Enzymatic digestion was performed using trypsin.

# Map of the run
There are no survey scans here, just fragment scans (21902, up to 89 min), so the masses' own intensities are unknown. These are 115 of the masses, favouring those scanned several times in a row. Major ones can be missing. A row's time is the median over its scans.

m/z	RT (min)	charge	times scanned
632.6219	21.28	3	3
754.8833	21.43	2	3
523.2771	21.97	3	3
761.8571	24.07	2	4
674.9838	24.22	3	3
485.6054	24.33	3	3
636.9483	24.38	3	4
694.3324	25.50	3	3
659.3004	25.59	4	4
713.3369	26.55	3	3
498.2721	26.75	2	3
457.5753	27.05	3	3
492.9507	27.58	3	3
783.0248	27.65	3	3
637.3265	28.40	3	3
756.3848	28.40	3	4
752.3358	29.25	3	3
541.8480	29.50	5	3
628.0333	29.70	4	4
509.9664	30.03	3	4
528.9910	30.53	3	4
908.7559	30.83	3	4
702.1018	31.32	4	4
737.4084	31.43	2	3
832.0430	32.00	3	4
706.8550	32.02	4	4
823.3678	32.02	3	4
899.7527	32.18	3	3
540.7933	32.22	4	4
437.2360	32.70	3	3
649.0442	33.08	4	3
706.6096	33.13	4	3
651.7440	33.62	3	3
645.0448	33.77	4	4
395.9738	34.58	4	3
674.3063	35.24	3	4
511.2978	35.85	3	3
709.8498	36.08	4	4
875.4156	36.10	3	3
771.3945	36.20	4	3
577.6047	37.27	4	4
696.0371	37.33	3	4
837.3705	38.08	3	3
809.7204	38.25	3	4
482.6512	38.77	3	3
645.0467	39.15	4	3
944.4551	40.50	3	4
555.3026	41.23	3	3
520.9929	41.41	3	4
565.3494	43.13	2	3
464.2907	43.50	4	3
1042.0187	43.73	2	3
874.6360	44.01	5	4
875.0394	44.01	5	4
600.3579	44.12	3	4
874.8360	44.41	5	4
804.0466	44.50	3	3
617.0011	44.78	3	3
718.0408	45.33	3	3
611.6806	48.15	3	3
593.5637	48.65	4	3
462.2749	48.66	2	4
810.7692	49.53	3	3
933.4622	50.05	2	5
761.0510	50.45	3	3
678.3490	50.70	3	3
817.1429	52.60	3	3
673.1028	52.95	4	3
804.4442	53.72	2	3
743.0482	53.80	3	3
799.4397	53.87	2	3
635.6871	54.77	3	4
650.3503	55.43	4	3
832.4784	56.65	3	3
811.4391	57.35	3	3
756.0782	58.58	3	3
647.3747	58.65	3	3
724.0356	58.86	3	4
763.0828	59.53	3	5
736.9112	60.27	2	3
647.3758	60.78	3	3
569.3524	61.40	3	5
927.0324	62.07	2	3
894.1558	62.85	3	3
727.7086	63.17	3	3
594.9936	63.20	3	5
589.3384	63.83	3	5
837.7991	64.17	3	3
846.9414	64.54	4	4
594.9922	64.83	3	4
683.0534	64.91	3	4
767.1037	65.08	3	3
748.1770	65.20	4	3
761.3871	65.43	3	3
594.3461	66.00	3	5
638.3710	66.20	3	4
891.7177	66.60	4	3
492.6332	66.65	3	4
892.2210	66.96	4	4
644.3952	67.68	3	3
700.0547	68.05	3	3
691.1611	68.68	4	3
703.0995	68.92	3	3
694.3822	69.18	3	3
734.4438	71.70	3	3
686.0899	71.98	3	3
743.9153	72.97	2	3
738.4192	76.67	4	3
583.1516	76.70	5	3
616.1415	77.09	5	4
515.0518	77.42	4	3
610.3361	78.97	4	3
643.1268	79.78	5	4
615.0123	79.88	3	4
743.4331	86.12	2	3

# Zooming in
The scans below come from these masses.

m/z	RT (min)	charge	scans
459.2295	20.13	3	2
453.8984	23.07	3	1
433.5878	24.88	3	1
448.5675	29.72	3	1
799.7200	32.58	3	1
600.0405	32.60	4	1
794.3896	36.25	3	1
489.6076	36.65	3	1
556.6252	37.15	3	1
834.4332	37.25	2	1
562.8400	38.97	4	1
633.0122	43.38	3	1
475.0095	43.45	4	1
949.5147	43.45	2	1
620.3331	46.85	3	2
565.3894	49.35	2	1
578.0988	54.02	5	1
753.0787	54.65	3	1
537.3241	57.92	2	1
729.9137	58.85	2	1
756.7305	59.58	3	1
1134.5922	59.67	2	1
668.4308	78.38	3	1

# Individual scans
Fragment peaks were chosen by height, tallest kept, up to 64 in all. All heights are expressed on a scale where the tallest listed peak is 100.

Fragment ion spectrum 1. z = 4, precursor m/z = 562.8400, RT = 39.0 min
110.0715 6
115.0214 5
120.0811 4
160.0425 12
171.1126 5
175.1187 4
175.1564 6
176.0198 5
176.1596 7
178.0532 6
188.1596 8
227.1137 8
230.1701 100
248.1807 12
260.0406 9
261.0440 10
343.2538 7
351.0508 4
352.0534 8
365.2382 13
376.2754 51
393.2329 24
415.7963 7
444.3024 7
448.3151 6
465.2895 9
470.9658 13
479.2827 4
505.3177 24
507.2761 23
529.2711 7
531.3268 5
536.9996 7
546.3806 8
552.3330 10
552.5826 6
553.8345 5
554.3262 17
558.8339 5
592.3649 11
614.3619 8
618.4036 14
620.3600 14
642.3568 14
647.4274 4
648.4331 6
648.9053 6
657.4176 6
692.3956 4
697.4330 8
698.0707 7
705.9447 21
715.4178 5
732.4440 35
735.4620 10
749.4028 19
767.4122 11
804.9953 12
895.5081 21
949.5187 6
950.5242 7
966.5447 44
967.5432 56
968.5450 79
Marked peaks: no assignments
Best hit: no confident match

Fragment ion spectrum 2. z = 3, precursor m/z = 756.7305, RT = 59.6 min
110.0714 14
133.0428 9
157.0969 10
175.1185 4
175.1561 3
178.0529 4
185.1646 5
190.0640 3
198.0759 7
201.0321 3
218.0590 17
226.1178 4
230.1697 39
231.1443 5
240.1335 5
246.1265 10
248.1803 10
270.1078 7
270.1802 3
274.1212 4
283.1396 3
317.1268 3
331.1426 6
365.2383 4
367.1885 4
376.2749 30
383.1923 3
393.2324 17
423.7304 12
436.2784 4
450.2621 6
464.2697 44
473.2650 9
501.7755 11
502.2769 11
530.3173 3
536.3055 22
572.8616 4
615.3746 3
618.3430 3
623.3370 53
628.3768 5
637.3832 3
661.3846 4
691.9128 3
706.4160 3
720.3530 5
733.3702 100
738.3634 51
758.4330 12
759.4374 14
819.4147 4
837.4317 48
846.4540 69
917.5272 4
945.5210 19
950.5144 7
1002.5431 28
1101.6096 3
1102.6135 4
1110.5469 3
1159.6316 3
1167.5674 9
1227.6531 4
Marked peaks: y_1 +K[+229.1629] = 376.2749, y_2 +C[+57.0215] = 536.3055, y_3 +S = 623.3370, y_4 +D = 738.3634, y_5 +V = 837.4317, y_6 +I = 950.5144, y_7 +C[+57.0215] = 1110.5469, y_8 +G = 1167.5674, b_1 +[+229.1629]-Y = 393.2324, b_2 +A = 464.2697, b_4 +PG = 618.3430, b_5 +D = 733.3702, b_6 +L = 846.4540, b_7 +V = 945.5210, b_8 +G = 1002.5431, b_9 +V = 1101.6096, y_4-H2O = 720.3530, y_5-H2O = 819.4147, a_1 = 365.2383, a_2 = 436.2784, a_7 = 917.5272, internal VG = 157.0969, internal GC[+57.0215]-CO = 190.0640, internal GC[+57.0215] = 218.0590, internal APG = 226.1178, internal C[+57.0215]I-CO = 246.1265, internal PGD = 270.1078, internal LVG = 270.1802, internal C[+57.0215]I = 274.1212, internal VGC[+57.0215] = 317.1268, internal GC[+57.0215]I = 331.1426, internal PGDL = 383.1923, imm. C(cam) = 133.0428, cleaved tag = 230.1697, b_9+i = 1102.6135
Best hit: [+229.1629]-YAPGDLVGVGC[+57.0215]IVDSC[+57.0215]K[+229.1629] [very high]

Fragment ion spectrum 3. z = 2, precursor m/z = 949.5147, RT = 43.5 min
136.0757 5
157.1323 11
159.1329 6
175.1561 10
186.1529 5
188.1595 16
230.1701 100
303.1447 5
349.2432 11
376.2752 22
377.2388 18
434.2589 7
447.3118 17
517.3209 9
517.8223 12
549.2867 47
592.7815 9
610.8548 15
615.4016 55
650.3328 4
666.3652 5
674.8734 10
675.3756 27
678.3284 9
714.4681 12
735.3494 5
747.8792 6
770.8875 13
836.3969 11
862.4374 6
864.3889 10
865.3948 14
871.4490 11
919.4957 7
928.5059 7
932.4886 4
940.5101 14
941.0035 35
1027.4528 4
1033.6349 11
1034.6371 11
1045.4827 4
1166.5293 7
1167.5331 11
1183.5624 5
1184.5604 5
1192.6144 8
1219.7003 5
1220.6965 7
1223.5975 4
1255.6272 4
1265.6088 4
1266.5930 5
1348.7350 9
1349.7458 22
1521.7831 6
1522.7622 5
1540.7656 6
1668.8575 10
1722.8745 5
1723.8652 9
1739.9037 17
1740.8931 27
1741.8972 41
Marked peaks: y_1 +K[+229.1629] = 376.2752, y_2 +A = 447.3118, y_4 +PA = 615.4016, y_5 +V = 714.4681, y_7 +YR = 1033.6349, y_7²⁺ = 517.3209, y_9 +GE = 1219.7003, y_10 +E = 1348.7350, y_10²⁺ = 674.8734, b_1 +[+229.1629]-F = 377.2388, b_2 +G = 434.2589, b_3 +D = 549.2867, b_4 +E = 678.3284, b_5 +G = 735.3494, b_6 +E = 864.3889, b_7 +Y = 1027.4528, b_8 +R = 1183.5624, y_10-NH3²⁺ = 666.3652, b_8-NH3 = 1166.5293, b_9-NH3 = 1265.6088, a_1 = 349.2432, a_4 = 650.3328, a_6 = 836.3969, imm. Y = 136.0757, cleaved tag = 230.1701, y_7²⁺+i = 517.8223, y_10²⁺+i = 675.3756, b_6+i = 865.3948, y_7+i = 1034.6371, b_8-NH3+i = 1167.5331, b_8+i = 1184.5604, y_9+i = 1220.6965, y_10+i = 1349.7458
Best hit: [+229.1629]-FGDEGEYRVPAAK[+229.1629] picked at isotope +1 [very high]

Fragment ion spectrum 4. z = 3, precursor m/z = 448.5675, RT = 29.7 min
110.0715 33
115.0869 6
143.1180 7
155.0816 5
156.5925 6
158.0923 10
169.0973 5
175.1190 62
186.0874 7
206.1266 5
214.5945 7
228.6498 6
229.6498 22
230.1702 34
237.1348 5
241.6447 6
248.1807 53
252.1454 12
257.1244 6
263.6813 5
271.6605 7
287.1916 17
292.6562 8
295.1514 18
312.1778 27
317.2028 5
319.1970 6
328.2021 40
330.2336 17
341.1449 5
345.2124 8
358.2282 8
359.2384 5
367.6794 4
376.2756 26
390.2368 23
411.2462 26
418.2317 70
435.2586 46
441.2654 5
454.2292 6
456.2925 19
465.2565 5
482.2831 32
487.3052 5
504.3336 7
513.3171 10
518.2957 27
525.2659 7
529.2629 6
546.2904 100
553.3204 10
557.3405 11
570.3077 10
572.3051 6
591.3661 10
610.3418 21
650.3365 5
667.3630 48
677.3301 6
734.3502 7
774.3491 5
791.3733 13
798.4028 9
Marked peaks: y_1 +R = 175.1190, y_2 +H = 312.1778, y_2²⁺ = 156.5925, y_3 +V = 411.2462, y_3²⁺ = 206.1266, y_4 +A = 482.2831, y_4²⁺ = 241.6447, y_5 +A = 553.3204, y_6 +G = 610.3418, y_7 +G = 667.3630, y_8 +M = 798.4028, b_1 +[+229.1629]-G = 287.1916, b_2 +M = 418.2317, b_3 +Q = 546.2904, b_4 +M = 677.3301, b_5 +G = 734.3502, b_6 +G = 791.3733, y_1-NH3 = 158.0923, y_2-NH3 = 295.1514, y_4-NH3 = 465.2565, y_7-NH3 = 650.3365, b_6-NH3 = 774.3491, a_2 = 390.2368, a_3 = 518.2957, internal GGA = 186.0874, internal VH = 237.1348, internal GGAA = 257.1244, imm. H = 110.0715, cleaved tag = 230.1702
Best hit: [+229.1629]-GMQMGGAAVHR [very high]

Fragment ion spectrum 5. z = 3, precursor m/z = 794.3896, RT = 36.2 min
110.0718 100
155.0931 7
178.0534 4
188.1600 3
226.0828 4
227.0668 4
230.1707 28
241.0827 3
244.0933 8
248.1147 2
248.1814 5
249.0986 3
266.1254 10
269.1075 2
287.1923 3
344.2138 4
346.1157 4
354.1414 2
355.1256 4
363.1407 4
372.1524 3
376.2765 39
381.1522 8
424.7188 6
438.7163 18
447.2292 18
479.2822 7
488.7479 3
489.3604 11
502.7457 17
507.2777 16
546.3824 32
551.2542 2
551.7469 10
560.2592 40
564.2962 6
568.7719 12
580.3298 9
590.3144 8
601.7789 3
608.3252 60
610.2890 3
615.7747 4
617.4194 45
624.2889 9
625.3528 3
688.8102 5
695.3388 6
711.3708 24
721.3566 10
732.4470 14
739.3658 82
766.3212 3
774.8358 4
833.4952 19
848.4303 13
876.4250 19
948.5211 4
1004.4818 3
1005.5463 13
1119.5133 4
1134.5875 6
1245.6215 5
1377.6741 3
Marked peaks: y_1 +K[+229.1629] = 376.2765, y_2 +L = 489.3604, y_3 +G = 546.3824, y_4 +A = 617.4194, y_5 +D = 732.4470, y_6 +T = 833.4952, y_7 +D = 948.5211, y_8 +G = 1005.5463, y_9 +E = 1134.5875, y_11 +DQ = 1377.6741, b_1 +[+229.1629]-G = 287.1923, b_2 +G = 344.2138, b_3 +Y = 507.2777, b_4 +T = 608.3252, b_5 +M = 739.3658, b_6 +H = 876.4250, b_6²⁺ = 438.7163, b_7 +Q = 1004.4818, b_7²⁺ = 502.7457, b_8 +D = 1119.5133, b_8²⁺ = 560.2592, b_9²⁺ +Q = 624.2889, b_10²⁺ +E = 688.8102, b_12²⁺ +GD = 774.8358, y_10-NH3 = 1245.6215, b_4-H2O = 590.3144, b_5-H2O = 721.3566, b_8-H2O²⁺ = 551.2542, b_8-NH3²⁺ = 551.7469, b_9-NH3²⁺ = 615.7747, b_12-NH3²⁺ = 766.3212, a_3 = 479.2822, a_4 = 580.3298, a_5 = 711.3708, a_6 = 848.4303, internal QD = 244.0933, internal HQ = 266.1254, internal MH = 269.1075, internal QDQ = 372.1524, internal HQD = 381.1522, imm. H = 110.0718, cleaved tag = 230.1707
Best hit: [+229.1629]-GGYTMHQDQEGDTDAGLK[+229.1629] [very high]

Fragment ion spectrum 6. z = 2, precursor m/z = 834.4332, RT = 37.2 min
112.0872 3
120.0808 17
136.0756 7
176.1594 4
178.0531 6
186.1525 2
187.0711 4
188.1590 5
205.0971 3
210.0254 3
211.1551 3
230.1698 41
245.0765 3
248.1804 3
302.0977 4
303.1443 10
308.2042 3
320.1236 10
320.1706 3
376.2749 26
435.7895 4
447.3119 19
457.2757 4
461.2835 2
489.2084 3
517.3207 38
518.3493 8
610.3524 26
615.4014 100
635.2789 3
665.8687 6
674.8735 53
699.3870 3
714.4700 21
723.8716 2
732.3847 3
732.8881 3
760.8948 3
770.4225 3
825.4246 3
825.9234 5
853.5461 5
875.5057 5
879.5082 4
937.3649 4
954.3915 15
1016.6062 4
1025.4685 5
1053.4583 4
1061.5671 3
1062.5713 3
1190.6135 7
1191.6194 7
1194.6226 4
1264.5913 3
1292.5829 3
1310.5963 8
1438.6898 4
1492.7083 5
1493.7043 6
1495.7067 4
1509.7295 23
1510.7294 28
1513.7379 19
Marked peaks: y_1 +K[+229.1629] = 376.2749, y_2 +A = 447.3119, y_3 +A = 518.3493, y_4 +P = 615.4014, y_5 +V = 714.4700, y_6²⁺ +R = 435.7895, y_7²⁺ +Y = 517.3207, y_9²⁺ +GE = 610.3524, y_10²⁺ +E = 674.8735, y_11²⁺ +D = 732.3847, y_12²⁺ +G = 760.8948, b_2 +FG = 205.0971, b_3 +D = 320.1236, b_8 = 954.3915, b_9 +V = 1053.4583, b_12 +PAA = 1292.5829, y_6-NH3 = 853.5461, y_7-NH3 = 1016.6062, y_10-H2O²⁺ = 665.8687, y_11-NH3²⁺ = 723.8716, b_8-NH3 = 937.3649, a_9 = 1025.4685, a_12 = 1264.5913, precursor-H2O²⁺ = 825.4246, precursor-NH3²⁺ = 825.9234, internal EG = 187.0711, internal DE = 245.0765, internal GDE = 302.0977, internal YR = 320.1706, imm. R-NH3 = 112.0872, imm. F = 120.0808, imm. Y = 136.0756, cleaved tag = 230.1698, y_11²⁺+i = 732.8881
Best hit: FGDEGEYRVPAAK[+229.1629] [very high]

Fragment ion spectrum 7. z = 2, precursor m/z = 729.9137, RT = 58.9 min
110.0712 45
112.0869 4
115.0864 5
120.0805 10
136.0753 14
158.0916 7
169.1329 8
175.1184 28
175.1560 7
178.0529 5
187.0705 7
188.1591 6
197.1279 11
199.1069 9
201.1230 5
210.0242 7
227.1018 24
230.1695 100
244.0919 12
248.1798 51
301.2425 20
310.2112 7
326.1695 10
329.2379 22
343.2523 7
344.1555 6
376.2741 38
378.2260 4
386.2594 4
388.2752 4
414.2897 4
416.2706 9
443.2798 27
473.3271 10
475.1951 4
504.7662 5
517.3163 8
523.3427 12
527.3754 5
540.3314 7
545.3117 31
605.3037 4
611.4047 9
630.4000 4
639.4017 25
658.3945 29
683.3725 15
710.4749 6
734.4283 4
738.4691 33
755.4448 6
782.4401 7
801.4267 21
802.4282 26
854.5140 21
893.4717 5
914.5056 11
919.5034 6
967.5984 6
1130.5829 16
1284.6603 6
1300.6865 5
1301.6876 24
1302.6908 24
Marked peaks: y_1 +R = 175.1184, y_5 = 605.3037, y_7 +PV = 801.4267, y_8 +L = 914.5056, y_10 +SE = 1130.5829, b_1 +[+229.1629]-V = 329.2379, b_2 +S = 416.2706, b_3 +E = 545.3117, b_4 +L = 658.3945, b_5 +P = 755.4448, b_6 +V = 854.5140, b_7 +L = 967.5984, y_1-NH3 = 158.0916, y_3-NH3 = 344.1555, y_4-NH3 = 475.1951, a_1 = 301.2425, a_2 = 388.2752, a_3 = 517.3163, a_4 = 630.4000, internal LPV = 310.2112, imm. R-NH3 = 112.0869, cleaved tag = 230.1695
Best hit: [+229.1629]-VSELPVLMGER [very high]

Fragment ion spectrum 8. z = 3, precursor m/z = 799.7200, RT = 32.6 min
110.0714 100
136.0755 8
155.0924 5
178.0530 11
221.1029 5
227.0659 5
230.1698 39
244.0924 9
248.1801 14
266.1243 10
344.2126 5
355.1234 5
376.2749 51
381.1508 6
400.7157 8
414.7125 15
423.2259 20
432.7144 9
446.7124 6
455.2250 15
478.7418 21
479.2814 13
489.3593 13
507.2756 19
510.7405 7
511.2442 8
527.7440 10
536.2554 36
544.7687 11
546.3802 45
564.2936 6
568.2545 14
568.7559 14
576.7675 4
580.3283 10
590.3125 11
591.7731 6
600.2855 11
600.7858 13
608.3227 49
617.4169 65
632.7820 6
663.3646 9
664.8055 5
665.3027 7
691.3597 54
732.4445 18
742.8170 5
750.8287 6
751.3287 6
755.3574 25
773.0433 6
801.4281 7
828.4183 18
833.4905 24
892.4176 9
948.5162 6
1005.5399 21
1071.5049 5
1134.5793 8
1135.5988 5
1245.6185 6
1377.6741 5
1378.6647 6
Compared with scan 5, this peptide measures about 15.99 Da heavier. The peaks in common include scan 5's y_3, y_4, y_5, y_6, y_7, y_8, y_9 and y_11. Shifted by that mass, divided by the ion's charge: scan 5's b_5 to 755.3574, b_6 to 892.4176, b_6²⁺ to 446.7124, b_7²⁺ to 510.7405, b_8²⁺ to 568.2545.
Marked peaks: y_1 +K[+229.1629] = 376.2749, y_2 +L = 489.3593, y_3 +G = 546.3802, y_4 +A = 617.4169, y_5 +D = 732.4445, y_6 +T = 833.4905, y_7 +D = 948.5162, y_8 +G = 1005.5399, y_9 +E = 1134.5793, y_11 +DQ = 1377.6741, b_2 +[+229.1629]-GG = 344.2126, b_3 +Y = 507.2756, b_4 +T = 608.3227, b_5 +M[+15.9949] = 755.3574, b_6 +H = 892.4176, b_6²⁺ = 446.7124, b_7²⁺ +Q = 510.7405, b_8²⁺ +D = 568.2545, y_10-NH3 = 1245.6185, b_4-H2O = 590.3125, b_5-CH4SO = 691.3597, b_6-CH4SO = 828.4183, b_8-CH4SO = 1071.5049, a_3 = 479.2814, a_4 = 580.3283, internal QD = 244.0924, internal HQ = 266.1243, internal HQD = 381.1508, imm. H = 110.0714, imm. Y = 136.0755, cleaved tag = 230.1698, b_7²⁺+i = 511.2442, b_8²⁺+i = 568.7559
Best hit: [+229.1629]-GGYTM[+15.9949]HQDQEGDTDAGLK[+229.1629] [very high]

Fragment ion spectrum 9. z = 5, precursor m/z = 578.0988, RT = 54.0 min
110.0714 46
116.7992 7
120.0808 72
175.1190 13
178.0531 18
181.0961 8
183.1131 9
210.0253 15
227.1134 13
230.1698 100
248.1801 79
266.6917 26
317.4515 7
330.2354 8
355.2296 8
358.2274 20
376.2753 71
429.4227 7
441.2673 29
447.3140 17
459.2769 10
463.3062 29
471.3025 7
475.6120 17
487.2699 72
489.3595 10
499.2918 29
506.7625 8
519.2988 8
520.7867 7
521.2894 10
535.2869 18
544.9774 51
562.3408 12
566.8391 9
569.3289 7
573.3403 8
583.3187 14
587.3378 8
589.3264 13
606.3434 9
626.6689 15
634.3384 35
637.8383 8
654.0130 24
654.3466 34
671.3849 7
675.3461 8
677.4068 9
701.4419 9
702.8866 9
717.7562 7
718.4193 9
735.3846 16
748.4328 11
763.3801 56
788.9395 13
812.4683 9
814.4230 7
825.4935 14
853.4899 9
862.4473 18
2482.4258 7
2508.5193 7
Marked peaks: no assignments
Best hit: unassigned

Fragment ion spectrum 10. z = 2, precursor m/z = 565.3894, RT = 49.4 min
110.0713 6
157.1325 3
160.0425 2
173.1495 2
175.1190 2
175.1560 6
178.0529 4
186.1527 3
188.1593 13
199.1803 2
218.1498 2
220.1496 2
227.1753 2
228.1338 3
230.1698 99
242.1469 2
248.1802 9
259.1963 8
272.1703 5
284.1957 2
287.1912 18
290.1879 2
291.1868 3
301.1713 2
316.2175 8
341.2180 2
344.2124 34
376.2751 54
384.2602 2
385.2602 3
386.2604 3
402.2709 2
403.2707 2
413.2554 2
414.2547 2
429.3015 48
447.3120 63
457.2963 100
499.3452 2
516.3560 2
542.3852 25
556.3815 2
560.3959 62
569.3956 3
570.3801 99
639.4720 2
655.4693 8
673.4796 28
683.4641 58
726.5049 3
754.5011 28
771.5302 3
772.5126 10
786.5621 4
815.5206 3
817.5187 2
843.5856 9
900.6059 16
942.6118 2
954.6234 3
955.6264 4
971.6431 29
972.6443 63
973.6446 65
Marked peaks: y_1 +K[+229.1629] = 376.2751, y_2 +A = 447.3120, y_3 +L = 560.3959, y_4 +I = 673.4796, y_5 +L = 786.5621, y_6 +G = 843.5856, b_1 +[+229.1629]-G = 287.1912, b_2 +G = 344.2124, b_3 +L = 457.2963, b_4 +I = 570.3801, b_5 +L = 683.4641, b_6 +A = 754.5011, y_3-H2O = 542.3852, y_4-H2O = 655.4693, a_1 = 259.1963, a_2 = 316.2175, a_3 = 429.3015, a_6 = 726.5049, precursor-H2O²⁺ = 556.3815, internal LI-CO = 199.1803, internal LI = 227.1753, internal GLI = 284.1957, cleaved tag = 230.1698
Best hit: [+229.1629]-GGLILAK[+229.1629] [very high]

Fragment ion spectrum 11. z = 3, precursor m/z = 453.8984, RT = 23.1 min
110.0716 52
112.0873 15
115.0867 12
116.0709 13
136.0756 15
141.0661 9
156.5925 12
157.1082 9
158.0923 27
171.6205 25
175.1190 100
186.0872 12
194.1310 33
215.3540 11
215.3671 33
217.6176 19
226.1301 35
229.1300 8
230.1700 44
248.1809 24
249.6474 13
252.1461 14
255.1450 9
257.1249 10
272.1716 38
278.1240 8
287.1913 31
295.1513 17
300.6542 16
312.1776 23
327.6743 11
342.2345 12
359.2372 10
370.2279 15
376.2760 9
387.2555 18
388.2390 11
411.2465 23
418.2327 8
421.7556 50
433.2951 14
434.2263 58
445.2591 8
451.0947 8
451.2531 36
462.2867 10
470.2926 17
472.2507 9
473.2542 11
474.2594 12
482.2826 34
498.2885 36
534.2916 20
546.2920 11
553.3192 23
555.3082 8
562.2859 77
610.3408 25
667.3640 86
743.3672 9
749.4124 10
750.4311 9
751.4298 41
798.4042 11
Against scan 4, the neutral mass is about 15.99 Da heavier. Shared peaks include scan 4's y_2, y_2²⁺, y_3, y_4, y_5, y_6, y_7 and y_8. Shifted by that mass: that scan's b_2 to 434.2263, b_3 to 562.2859.
Marked peaks: y_1 +R = 175.1190, y_2 +H = 312.1776, y_2²⁺ = 156.5925, y_3 +V = 411.2465, y_4 +A = 482.2826, y_5 +A = 553.3192, y_6 +G = 610.3408, y_7 +G = 667.3640, y_8 +M = 798.4042, b_1 +[+229.1629]-G = 287.1913, b_2 +M[+15.9949] = 434.2263, b_3 +Q = 562.2859, y_1-H2O = 157.1082, y_1-NH3 = 158.0923, y_2-NH3 = 295.1513, b_2-CH4SO = 370.2279, b_3-CH4SO = 498.2885, b_6-CH4SO = 743.3672, a_3 = 534.2916, internal GGA = 186.0872, internal GGAA = 257.1249, imm. H = 110.0716, imm. R-NH3 = 112.0873, cleaved tag = 230.1700
Best hit: [+229.1629]-GM[+15.9949]QMGGAAVHR [very high]

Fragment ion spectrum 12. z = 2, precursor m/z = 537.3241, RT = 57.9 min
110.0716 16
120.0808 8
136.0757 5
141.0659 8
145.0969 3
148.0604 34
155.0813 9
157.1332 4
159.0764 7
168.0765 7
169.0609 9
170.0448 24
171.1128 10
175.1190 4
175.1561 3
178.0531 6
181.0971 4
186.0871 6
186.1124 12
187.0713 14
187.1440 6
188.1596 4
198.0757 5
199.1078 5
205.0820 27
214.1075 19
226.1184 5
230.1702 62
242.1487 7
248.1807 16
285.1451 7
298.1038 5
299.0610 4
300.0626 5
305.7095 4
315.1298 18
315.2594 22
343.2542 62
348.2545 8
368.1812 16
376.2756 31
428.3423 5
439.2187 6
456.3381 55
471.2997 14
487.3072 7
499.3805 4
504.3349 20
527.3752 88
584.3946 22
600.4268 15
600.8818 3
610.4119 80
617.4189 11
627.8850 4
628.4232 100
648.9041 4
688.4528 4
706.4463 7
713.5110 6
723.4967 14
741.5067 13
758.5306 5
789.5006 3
Marked peaks: y_1 +E = 148.0604, y_2 +G = 205.0820, b_1 +[+229.1629]-I = 343.2542, b_2 +I = 456.3381, b_3 +A = 527.3752, b_4 +T = 628.4232, b_5 +L = 741.5067, y_2-H2O = 187.0713, y_3-H2O = 315.1298, b_4-H2O = 610.4119, b_5-H2O = 723.4967, a_1 = 315.2594, a_2 = 428.3423, a_3 = 499.3805, a_4 = 600.4268, a_5 = 713.5110, internal QG = 186.0871, internal LQ = 242.1487, cleaved tag = 230.1702
Best hit: [+229.1629]-IIATLQGE [very high]

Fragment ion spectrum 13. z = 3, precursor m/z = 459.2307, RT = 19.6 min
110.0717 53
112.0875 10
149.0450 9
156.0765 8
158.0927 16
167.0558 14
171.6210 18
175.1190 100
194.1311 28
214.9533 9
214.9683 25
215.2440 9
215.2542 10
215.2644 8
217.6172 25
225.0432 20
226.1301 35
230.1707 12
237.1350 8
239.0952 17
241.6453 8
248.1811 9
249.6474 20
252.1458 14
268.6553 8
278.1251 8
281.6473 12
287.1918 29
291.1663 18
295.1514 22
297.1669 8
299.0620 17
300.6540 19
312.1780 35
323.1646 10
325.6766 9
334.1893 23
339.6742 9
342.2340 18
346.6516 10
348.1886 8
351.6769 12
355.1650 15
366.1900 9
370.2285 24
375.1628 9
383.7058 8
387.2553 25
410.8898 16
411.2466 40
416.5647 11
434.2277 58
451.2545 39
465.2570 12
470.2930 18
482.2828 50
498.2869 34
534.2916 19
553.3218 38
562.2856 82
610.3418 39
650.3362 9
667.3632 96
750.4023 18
Compared with scan 11, this peptide measures about 16.00 Da heavier. Recurring here: scan 11's b_3, y_1, y_2, y_3, y_4, y_5, y_6 and y_7.
Marked peaks: y_1 +R = 175.1190, y_2 +H = 312.1780, y_3 +V = 411.2466, y_4 +A = 482.2828, y_4²⁺ = 241.6453, y_5 +A = 553.3218, y_6 +G = 610.3418, y_7 +G = 667.3632, y_7²⁺ = 334.1893, b_1 +[+229.1629]-G = 287.1918, b_2 +M[+15.9949] = 434.2277, b_3 +Q = 562.2856, y_1-NH3 = 158.0927, y_2-NH3 = 295.1514, y_4-NH3 = 465.2570, y_7-NH3 = 650.3362, y_8-CH4SO = 750.4023, b_2-CH4SO = 370.2285, b_3-CH4SO = 498.2869, a_3 = 534.2916, internal VH = 237.1350, imm. H = 110.0717, imm. R-NH3 = 112.0875, cleaved tag = 230.1707
Best hit: [+229.1629]-GM[+15.9949]QM[+15.9949]GGAAVHR [very high]

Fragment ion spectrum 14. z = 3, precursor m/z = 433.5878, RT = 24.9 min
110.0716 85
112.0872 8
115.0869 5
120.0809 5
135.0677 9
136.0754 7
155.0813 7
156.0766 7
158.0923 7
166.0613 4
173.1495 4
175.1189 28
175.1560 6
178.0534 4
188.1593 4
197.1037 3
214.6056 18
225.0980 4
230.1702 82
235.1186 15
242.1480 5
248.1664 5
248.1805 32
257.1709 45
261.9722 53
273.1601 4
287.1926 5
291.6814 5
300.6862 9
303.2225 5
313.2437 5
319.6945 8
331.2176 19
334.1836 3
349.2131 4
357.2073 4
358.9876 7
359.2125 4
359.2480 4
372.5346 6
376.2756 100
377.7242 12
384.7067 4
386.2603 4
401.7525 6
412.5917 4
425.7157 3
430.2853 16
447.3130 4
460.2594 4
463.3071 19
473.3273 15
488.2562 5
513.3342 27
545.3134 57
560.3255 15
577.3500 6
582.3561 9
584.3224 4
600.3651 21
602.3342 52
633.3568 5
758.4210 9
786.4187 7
Marked peaks: y_1 +K[+229.1629] = 376.2756, y_2 +H = 513.3342, y_2²⁺ = 257.1709, y_3 +S = 600.3651, y_3²⁺ = 300.6862, y_4²⁺ +P = 349.2131, y_5²⁺ +G = 377.7242, b_1 +[+229.1629]-T = 331.2176, b_2 +V = 430.2853, b_3 +D = 545.3134, b_4 +G = 602.3342, b_6 +PS = 786.4187, y_1-NH3 = 359.2480, y_3-H2O = 582.3561, y_3-H2O²⁺ = 291.6814, b_4-H2O = 584.3224, a_1 = 303.2225, a_6 = 758.4210, internal GP = 155.0813, internal SH-CO = 197.1037, internal SH = 225.0980, imm. H = 110.0716, cleaved tag = 230.1702
Best hit: [+229.1629]-TVDGPSHK[+229.1629] [very high]

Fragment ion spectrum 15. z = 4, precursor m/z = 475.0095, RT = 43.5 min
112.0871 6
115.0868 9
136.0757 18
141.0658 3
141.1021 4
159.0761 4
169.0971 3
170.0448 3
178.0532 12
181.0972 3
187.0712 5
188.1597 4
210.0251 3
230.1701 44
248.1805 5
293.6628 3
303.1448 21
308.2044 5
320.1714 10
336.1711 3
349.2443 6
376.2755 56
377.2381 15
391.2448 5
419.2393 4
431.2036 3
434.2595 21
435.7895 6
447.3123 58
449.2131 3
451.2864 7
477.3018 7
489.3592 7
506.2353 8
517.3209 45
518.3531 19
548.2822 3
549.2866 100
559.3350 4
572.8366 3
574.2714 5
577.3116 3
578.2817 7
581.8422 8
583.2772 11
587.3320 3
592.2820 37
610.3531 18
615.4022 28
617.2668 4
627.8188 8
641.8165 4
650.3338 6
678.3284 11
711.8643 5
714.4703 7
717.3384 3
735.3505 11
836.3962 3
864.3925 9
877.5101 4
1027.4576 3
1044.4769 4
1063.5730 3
Compared with scan 6, the neutral mass is about 229.16 Da heavier. Recurring here: that scan's y_1, y_2, y_3, y_4, y_5, y_6²⁺, y_7²⁺ and y_9²⁺. Moved by the same mass: scan 6's b_2 to 434.2595, b_3 to 549.2866.
Marked peaks: y_1 +K[+229.1629] = 376.2755, y_2 +A = 447.3123, y_3 +A = 518.3531, y_4 +P = 615.4022, y_4²⁺ = 308.2044, y_5 +V = 714.4703, y_6²⁺ +R = 435.7895, y_7²⁺ +Y = 517.3209, y_8²⁺ +E = 581.8422, y_9²⁺ +G = 610.3531, b_1 +[+229.1629]-F = 377.2381, b_2 +G = 434.2595, b_3 +D = 549.2866, b_4 +E = 678.3284, b_5 +G = 735.3505, b_6 +E = 864.3925, b_7 +Y = 1027.4576, b_8²⁺ +R = 592.2820, b_9²⁺ +V = 641.8165, y_8-H2O²⁺ = 572.8366, b_5-H2O = 717.3384, b_8-H2O²⁺ = 583.2772, a_1 = 349.2443, a_4 = 650.3338, a_6 = 836.3962, internal PA-CO = 141.1021, internal EG-CO = 159.0761, internal PA = 169.0971, internal EG = 187.0712, internal YR = 320.1714, internal YRV = 419.2393, internal EYR-H2O = 431.2036, internal EYR = 449.2131, internal GEYR = 506.2353, internal EYRV = 548.2822, imm. R-NH3 = 112.0871, imm. Y = 136.0757, cleaved tag = 230.1701
Best hit: [+229.1629]-FGDEGEYRVPAAK[+229.1629] [very high]

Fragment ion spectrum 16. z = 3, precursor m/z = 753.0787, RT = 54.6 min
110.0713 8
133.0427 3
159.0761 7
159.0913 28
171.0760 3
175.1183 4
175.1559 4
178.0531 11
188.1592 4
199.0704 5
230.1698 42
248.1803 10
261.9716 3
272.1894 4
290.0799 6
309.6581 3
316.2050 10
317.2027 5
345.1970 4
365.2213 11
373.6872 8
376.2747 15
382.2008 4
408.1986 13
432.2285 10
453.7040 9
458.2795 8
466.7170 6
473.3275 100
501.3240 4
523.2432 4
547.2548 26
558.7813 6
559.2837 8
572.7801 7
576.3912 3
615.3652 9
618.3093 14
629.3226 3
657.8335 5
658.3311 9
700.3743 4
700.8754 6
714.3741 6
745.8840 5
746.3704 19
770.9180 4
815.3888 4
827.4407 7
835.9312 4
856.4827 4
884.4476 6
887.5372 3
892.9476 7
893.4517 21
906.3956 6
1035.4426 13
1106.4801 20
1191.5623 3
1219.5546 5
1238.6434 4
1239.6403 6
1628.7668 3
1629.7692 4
Marked peaks: y_1 +K[+229.1629] = 376.2747, y_2 +P = 473.3275, b_1 +[+229.1629]-S = 317.2027, b_2 +D = 432.2285, b_3 +D = 547.2548, b_7²⁺ = 523.2432, b_8²⁺ +V = 572.7801, b_9²⁺ +I = 629.3226, b_10²⁺ +G = 657.8335, b_11²⁺ +L = 714.3741, b_12²⁺ +L = 770.9180, b_14²⁺ +ED = 892.9476, y_4-NH3 = 700.3743, cleaved tag = 230.1698
Best hit: [+229.1629]-SDDNRNNVIGLLEDPK[+229.1629] [very high]

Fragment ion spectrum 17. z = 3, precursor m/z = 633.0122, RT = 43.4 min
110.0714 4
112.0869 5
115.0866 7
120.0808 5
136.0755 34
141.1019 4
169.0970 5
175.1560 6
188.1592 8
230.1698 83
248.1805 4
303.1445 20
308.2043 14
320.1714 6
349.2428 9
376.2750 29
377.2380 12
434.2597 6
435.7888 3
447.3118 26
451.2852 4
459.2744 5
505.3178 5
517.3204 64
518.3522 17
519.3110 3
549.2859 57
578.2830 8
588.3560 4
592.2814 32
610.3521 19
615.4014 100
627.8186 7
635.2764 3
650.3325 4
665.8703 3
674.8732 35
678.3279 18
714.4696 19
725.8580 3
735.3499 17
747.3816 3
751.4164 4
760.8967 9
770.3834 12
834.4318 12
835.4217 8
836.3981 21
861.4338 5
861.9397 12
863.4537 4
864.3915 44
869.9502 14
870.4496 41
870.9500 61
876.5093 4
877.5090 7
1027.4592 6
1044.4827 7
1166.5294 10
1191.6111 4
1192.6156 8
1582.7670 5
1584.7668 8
The same neutral mass as scan 15, in a different charge state and at about the same time. Recurring here: that scan's y_2, y_3, y_4, y_4²⁺, y_5, y_6²⁺, y_7²⁺ and y_9²⁺.
Marked peaks: y_1 +K[+229.1629] = 376.2750, y_2 +A = 447.3118, y_3 +A = 518.3522, y_4 +P = 615.4014, y_4²⁺ = 308.2043, y_5 +V = 714.4696, y_6²⁺ +R = 435.7888, y_7²⁺ +Y = 517.3204, y_9²⁺ +GE = 610.3521, y_10²⁺ +E = 674.8732, y_12²⁺ +GD = 760.8967, b_1 +[+229.1629]-F = 377.2380, b_2 +G = 434.2597, b_3 +D = 549.2859, b_4 +E = 678.3279, b_5 +G = 735.3499, b_6 +E = 864.3915, b_7 +Y = 1027.4592, b_8²⁺ +R = 592.2814, b_11²⁺ +VPA = 725.8580, y_10-H2O²⁺ = 665.8703, b_8-NH3 = 1166.5294, a_1 = 349.2428, a_4 = 650.3325, a_6 = 836.3981, internal PA-CO = 141.1019, internal PA = 169.0970, internal YR = 320.1714, imm. R-NH3 = 112.0869, imm. F = 120.0808, imm. Y = 136.0755, cleaved tag = 230.1698
Best hit: [+229.1629]-FGDEGEYRVPAAK[+229.1629] [very high]

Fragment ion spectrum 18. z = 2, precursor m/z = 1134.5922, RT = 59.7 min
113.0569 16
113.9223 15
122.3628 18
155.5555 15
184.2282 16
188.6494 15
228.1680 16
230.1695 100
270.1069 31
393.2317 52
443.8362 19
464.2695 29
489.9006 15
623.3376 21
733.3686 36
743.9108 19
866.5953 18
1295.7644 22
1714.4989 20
Same neutral mass as scan 2, at another charge and at about the same time. Shared peaks include that scan's b_1, b_2, b_5 and y_3.
Marked peaks: y_3 +SC[+57.0215]K[+229.1629] = 623.3376, b_1 +[+229.1629]-Y = 393.2317, b_2 +A = 464.2695, b_5 +PGD = 733.3686, internal PGD = 270.1069, cleaved tag = 230.1695
Best hit: [+229.1629]-YAPGDLVGVGC[+57.0215]IVDSC[+57.0215]K[+229.1629] [high]

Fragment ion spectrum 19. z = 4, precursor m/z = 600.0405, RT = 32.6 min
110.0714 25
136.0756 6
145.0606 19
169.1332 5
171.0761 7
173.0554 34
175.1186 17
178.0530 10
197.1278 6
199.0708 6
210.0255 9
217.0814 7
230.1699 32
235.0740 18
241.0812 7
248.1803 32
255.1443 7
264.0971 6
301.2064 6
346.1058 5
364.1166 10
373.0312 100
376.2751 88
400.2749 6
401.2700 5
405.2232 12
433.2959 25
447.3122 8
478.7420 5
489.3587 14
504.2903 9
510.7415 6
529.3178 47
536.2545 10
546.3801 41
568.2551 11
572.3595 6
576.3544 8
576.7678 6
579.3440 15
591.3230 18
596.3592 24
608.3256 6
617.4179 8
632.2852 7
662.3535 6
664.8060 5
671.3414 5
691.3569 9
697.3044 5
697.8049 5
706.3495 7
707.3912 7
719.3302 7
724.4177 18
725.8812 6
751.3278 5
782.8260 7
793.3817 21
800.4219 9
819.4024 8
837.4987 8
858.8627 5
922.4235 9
Same neutral mass as scan 8, at another charge and at about the same time. The peaks in common include scan 8's b_4, b_7²⁺, b_8²⁺, y_1, y_2, y_3 and y_4.
Marked peaks: y_1 +K[+229.1629] = 376.2751, y_2 +L = 489.3587, y_3 +G = 546.3801, y_4 +A = 617.4179, b_4 = 608.3256, b_7²⁺ +M[+15.9949]HQ = 510.7415, b_8²⁺ +D = 568.2551, b_9²⁺ +Q = 632.2852, b_12²⁺ +EGD = 782.8260, b_5-CH4SO = 691.3569, imm. H = 110.0714, imm. Y = 136.0756, cleaved tag = 230.1699
Best hit: [+229.1629]-GGYTM[+15.9949]HQDQEGDTDAGLK[+229.1629] [very high]

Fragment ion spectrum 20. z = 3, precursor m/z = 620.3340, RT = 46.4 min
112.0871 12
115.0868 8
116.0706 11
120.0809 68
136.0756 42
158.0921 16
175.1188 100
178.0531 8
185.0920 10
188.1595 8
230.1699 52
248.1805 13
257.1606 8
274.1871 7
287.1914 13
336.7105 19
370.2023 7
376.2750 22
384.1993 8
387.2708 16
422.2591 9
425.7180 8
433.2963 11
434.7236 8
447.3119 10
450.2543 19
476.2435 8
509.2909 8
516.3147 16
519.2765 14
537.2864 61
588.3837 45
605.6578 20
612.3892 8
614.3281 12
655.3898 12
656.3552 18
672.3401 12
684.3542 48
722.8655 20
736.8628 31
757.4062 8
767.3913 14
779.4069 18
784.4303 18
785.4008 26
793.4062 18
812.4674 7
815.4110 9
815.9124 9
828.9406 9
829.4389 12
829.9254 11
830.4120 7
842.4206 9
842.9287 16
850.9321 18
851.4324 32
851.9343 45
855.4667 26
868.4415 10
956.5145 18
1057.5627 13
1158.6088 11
Marked peaks: y_1 +R = 175.1188, y_2 +V = 274.1871, y_3 +I = 387.2708, y_4 +E = 516.3147, y_5²⁺ +R = 336.7105, b_1 +[+229.1629]-G = 287.1914, b_2 +Y = 450.2543, b_3 +S = 537.2864, b_4 +F = 684.3542, b_5 +T = 785.4008, b_10²⁺ = 672.3401, b_11²⁺ +E = 736.8628, b_12²⁺ +I = 793.4062, y_1-NH3 = 158.0921, y_2-NH3 = 257.1606, y_5-NH3 = 655.3898, y_6-NH3 = 784.4303, y_7-NH3 = 855.4667, y_8-NH3 = 956.5145, y_9-NH3 = 1057.5627, y_10-NH3 = 1158.6088, b_3-H2O = 519.2765, b_5-H2O = 767.3913, b_6-H2O = 868.4415, a_2 = 422.2591, a_3 = 509.2909, a_4 = 656.3552, a_5 = 757.4062, precursor-H2O³⁺ = 614.3281, imm. R-NH3 = 112.0871, imm. F = 120.0809, imm. Y = 136.0756, cleaved tag = 230.1699
Best hit: [+229.1629]-GYSFTTTAEREIVR [very high]

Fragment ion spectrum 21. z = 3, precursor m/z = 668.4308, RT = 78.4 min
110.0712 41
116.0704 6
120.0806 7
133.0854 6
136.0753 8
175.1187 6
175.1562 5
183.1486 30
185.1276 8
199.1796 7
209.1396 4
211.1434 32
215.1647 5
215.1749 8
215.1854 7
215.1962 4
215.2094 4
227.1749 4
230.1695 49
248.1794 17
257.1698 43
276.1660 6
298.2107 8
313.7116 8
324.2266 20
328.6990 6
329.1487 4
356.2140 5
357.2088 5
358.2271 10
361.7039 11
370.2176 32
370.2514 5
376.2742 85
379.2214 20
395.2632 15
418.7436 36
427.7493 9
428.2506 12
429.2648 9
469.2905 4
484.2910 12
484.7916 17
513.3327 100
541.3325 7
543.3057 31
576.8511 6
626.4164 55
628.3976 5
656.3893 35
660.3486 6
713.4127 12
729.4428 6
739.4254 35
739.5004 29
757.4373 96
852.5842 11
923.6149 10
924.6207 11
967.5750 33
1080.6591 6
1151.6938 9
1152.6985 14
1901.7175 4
Marked peaks: y_1 +K[+229.1629] = 376.2742, y_2 +H = 513.3327, y_2²⁺ = 257.1698, y_3 +L = 626.4164, y_3²⁺ = 313.7116, y_4 +L = 739.5004, y_4²⁺ = 370.2514, y_5 +I = 852.5842, y_6 +A = 923.6149, b_1 +[+229.1629]-Q = 358.2271, b_2 +A = 429.2648, b_3 +N = 543.3057, b_4 +L = 656.3893, b_5 +T = 757.4373, b_7 +PL = 967.5750, b_8 +L = 1080.6591, b_9 +A = 1151.6938, b_5-H2O = 739.4254, a_4 = 628.3976, a_5 = 729.4428, internal PL-CO = 183.1486, internal LA = 185.1276, internal LL-CO = 199.1796, internal PL = 211.1434, internal LL = 227.1749, internal LLA = 298.2107, internal PLL = 324.2266, internal PLLA = 395.2632, imm. H = 110.0712, cleaved tag = 230.1695, y_6+i = 924.6207
Best hit: [+229.1629]-QANLTPLLAILLHK[+229.1629] [very high]

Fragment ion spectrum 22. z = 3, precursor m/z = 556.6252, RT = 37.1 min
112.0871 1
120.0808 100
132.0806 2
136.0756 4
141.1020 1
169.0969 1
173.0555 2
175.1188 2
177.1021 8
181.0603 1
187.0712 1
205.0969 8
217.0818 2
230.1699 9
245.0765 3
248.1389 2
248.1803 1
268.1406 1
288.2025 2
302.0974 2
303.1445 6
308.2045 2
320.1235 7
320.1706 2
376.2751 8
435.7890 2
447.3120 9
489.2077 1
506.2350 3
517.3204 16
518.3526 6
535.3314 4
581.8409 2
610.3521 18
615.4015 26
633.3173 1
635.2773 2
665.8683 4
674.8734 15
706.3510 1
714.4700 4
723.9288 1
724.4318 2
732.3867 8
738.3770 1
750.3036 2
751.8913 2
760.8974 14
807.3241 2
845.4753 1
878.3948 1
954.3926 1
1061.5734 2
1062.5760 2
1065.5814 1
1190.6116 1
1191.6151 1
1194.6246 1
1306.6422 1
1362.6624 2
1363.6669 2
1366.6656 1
Same neutral mass as scan 6, at another charge and at about the same time. Recurring here: that scan's y_4, y_5, y_6²⁺, y_7²⁺, y_9²⁺, y_10²⁺, y_11²⁺ and y_12²⁺.
Marked peaks: y_1 +K[+229.1629] = 376.2751, y_2 +A = 447.3120, y_3 +A = 518.3526, y_4 +P = 615.4015, y_4²⁺ = 308.2045, y_5 +V = 714.4700, y_6²⁺ +R = 435.7890, y_7²⁺ +Y = 517.3204, y_8²⁺ +E = 581.8409, y_9²⁺ +G = 610.3521, y_10²⁺ +E = 674.8734, y_11²⁺ +D = 732.3867, y_12²⁺ +G = 760.8974, b_2 +FG = 205.0969, b_3 +D = 320.1235, b_8 = 954.3926, y_10-H2O²⁺ = 665.8683, y_12-H2O²⁺ = 751.8913, a_2 = 177.1021, internal PA-CO = 141.1020, internal PA = 169.0969, internal GD = 173.0555, internal EG = 187.0712, internal DE-CO = 217.0818, internal DE = 245.0765, internal GDE = 302.0974, internal YR = 320.1706, internal GEYR = 506.2350, imm. R-NH3 = 112.0871, imm. F = 120.0808, imm. Y = 136.0756, cleaved tag = 230.1699
Best hit: FGDEGEYRVPAAK[+229.1629] [very high]

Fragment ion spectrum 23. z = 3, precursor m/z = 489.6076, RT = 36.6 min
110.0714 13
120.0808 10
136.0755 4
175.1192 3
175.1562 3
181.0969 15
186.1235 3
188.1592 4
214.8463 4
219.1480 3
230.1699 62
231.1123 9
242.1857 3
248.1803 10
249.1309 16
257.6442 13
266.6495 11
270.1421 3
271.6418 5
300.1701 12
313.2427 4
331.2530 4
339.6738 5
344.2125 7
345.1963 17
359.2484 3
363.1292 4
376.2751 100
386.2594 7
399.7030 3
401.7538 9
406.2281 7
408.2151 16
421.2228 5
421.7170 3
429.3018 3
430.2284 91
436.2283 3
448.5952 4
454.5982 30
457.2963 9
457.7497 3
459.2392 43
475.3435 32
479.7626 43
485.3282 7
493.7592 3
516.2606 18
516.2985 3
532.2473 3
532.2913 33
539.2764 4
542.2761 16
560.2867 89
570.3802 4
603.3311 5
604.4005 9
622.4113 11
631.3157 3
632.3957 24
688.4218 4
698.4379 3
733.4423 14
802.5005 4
Marked peaks: y_1 +R = 175.1192, y_4 +ENN = 532.2473, y_5 +V = 631.3157, b_1 +[+229.1629]-N = 344.2125, b_2 +I = 457.2963, b_3 +I = 570.3802, b_4 +Q = 698.4379, a_2 = 429.3018, imm. H = 110.0714, cleaved tag = 230.1699
Best hit: [+229.1629]-NIIQHVENNR picked at isotope +1 [low]

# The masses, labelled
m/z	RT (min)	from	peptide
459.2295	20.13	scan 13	[+229.1629]-GM[+15.9949]QM[+15.9949]GGAAVHR
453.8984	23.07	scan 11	[+229.1629]-GM[+15.9949]QMGGAAVHR
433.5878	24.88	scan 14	[+229.1629]-TVDGPSHK[+229.1629]
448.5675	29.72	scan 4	[+229.1629]-GMQMGGAAVHR
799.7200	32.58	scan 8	[+229.1629]-GGYTM[+15.9949]HQDQEGDTDAGLK[+229.1629]
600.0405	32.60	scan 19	[+229.1629]-GGYTM[+15.9949]HQDQEGDTDAGLK[+229.1629]
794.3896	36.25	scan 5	[+229.1629]-GGYTMHQDQEGDTDAGLK[+229.1629]
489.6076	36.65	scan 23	[+229.1629]-NIIQHVENNR picked at isotope +1 (uncertain)
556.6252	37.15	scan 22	FGDEGEYRVPAAK[+229.1629]
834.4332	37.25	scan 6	FGDEGEYRVPAAK[+229.1629]
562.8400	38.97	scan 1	unlabelled
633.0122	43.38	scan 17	[+229.1629]-FGDEGEYRVPAAK[+229.1629]
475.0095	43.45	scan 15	[+229.1629]-FGDEGEYRVPAAK[+229.1629]
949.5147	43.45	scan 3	[+229.1629]-FGDEGEYRVPAAK[+229.1629] picked at isotope +1
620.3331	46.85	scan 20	[+229.1629]-GYSFTTTAEREIVR
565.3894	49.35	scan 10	[+229.1629]-GGLILAK[+229.1629]
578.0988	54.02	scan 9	unlabelled
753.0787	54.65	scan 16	[+229.1629]-SDDNRNNVIGLLEDPK[+229.1629]
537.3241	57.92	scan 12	[+229.1629]-IIATLQGE
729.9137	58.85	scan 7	[+229.1629]-VSELPVLMGER
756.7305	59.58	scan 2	[+229.1629]-YAPGDLVGVGC[+57.0215]IVDSC[+57.0215]K[+229.1629]
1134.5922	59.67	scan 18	[+229.1629]-YAPGDLVGVGC[+57.0215]IVDSC[+57.0215]K[+229.1629]
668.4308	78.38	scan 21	[+229.1629]-QANLTPLLAILLHK[+229.1629]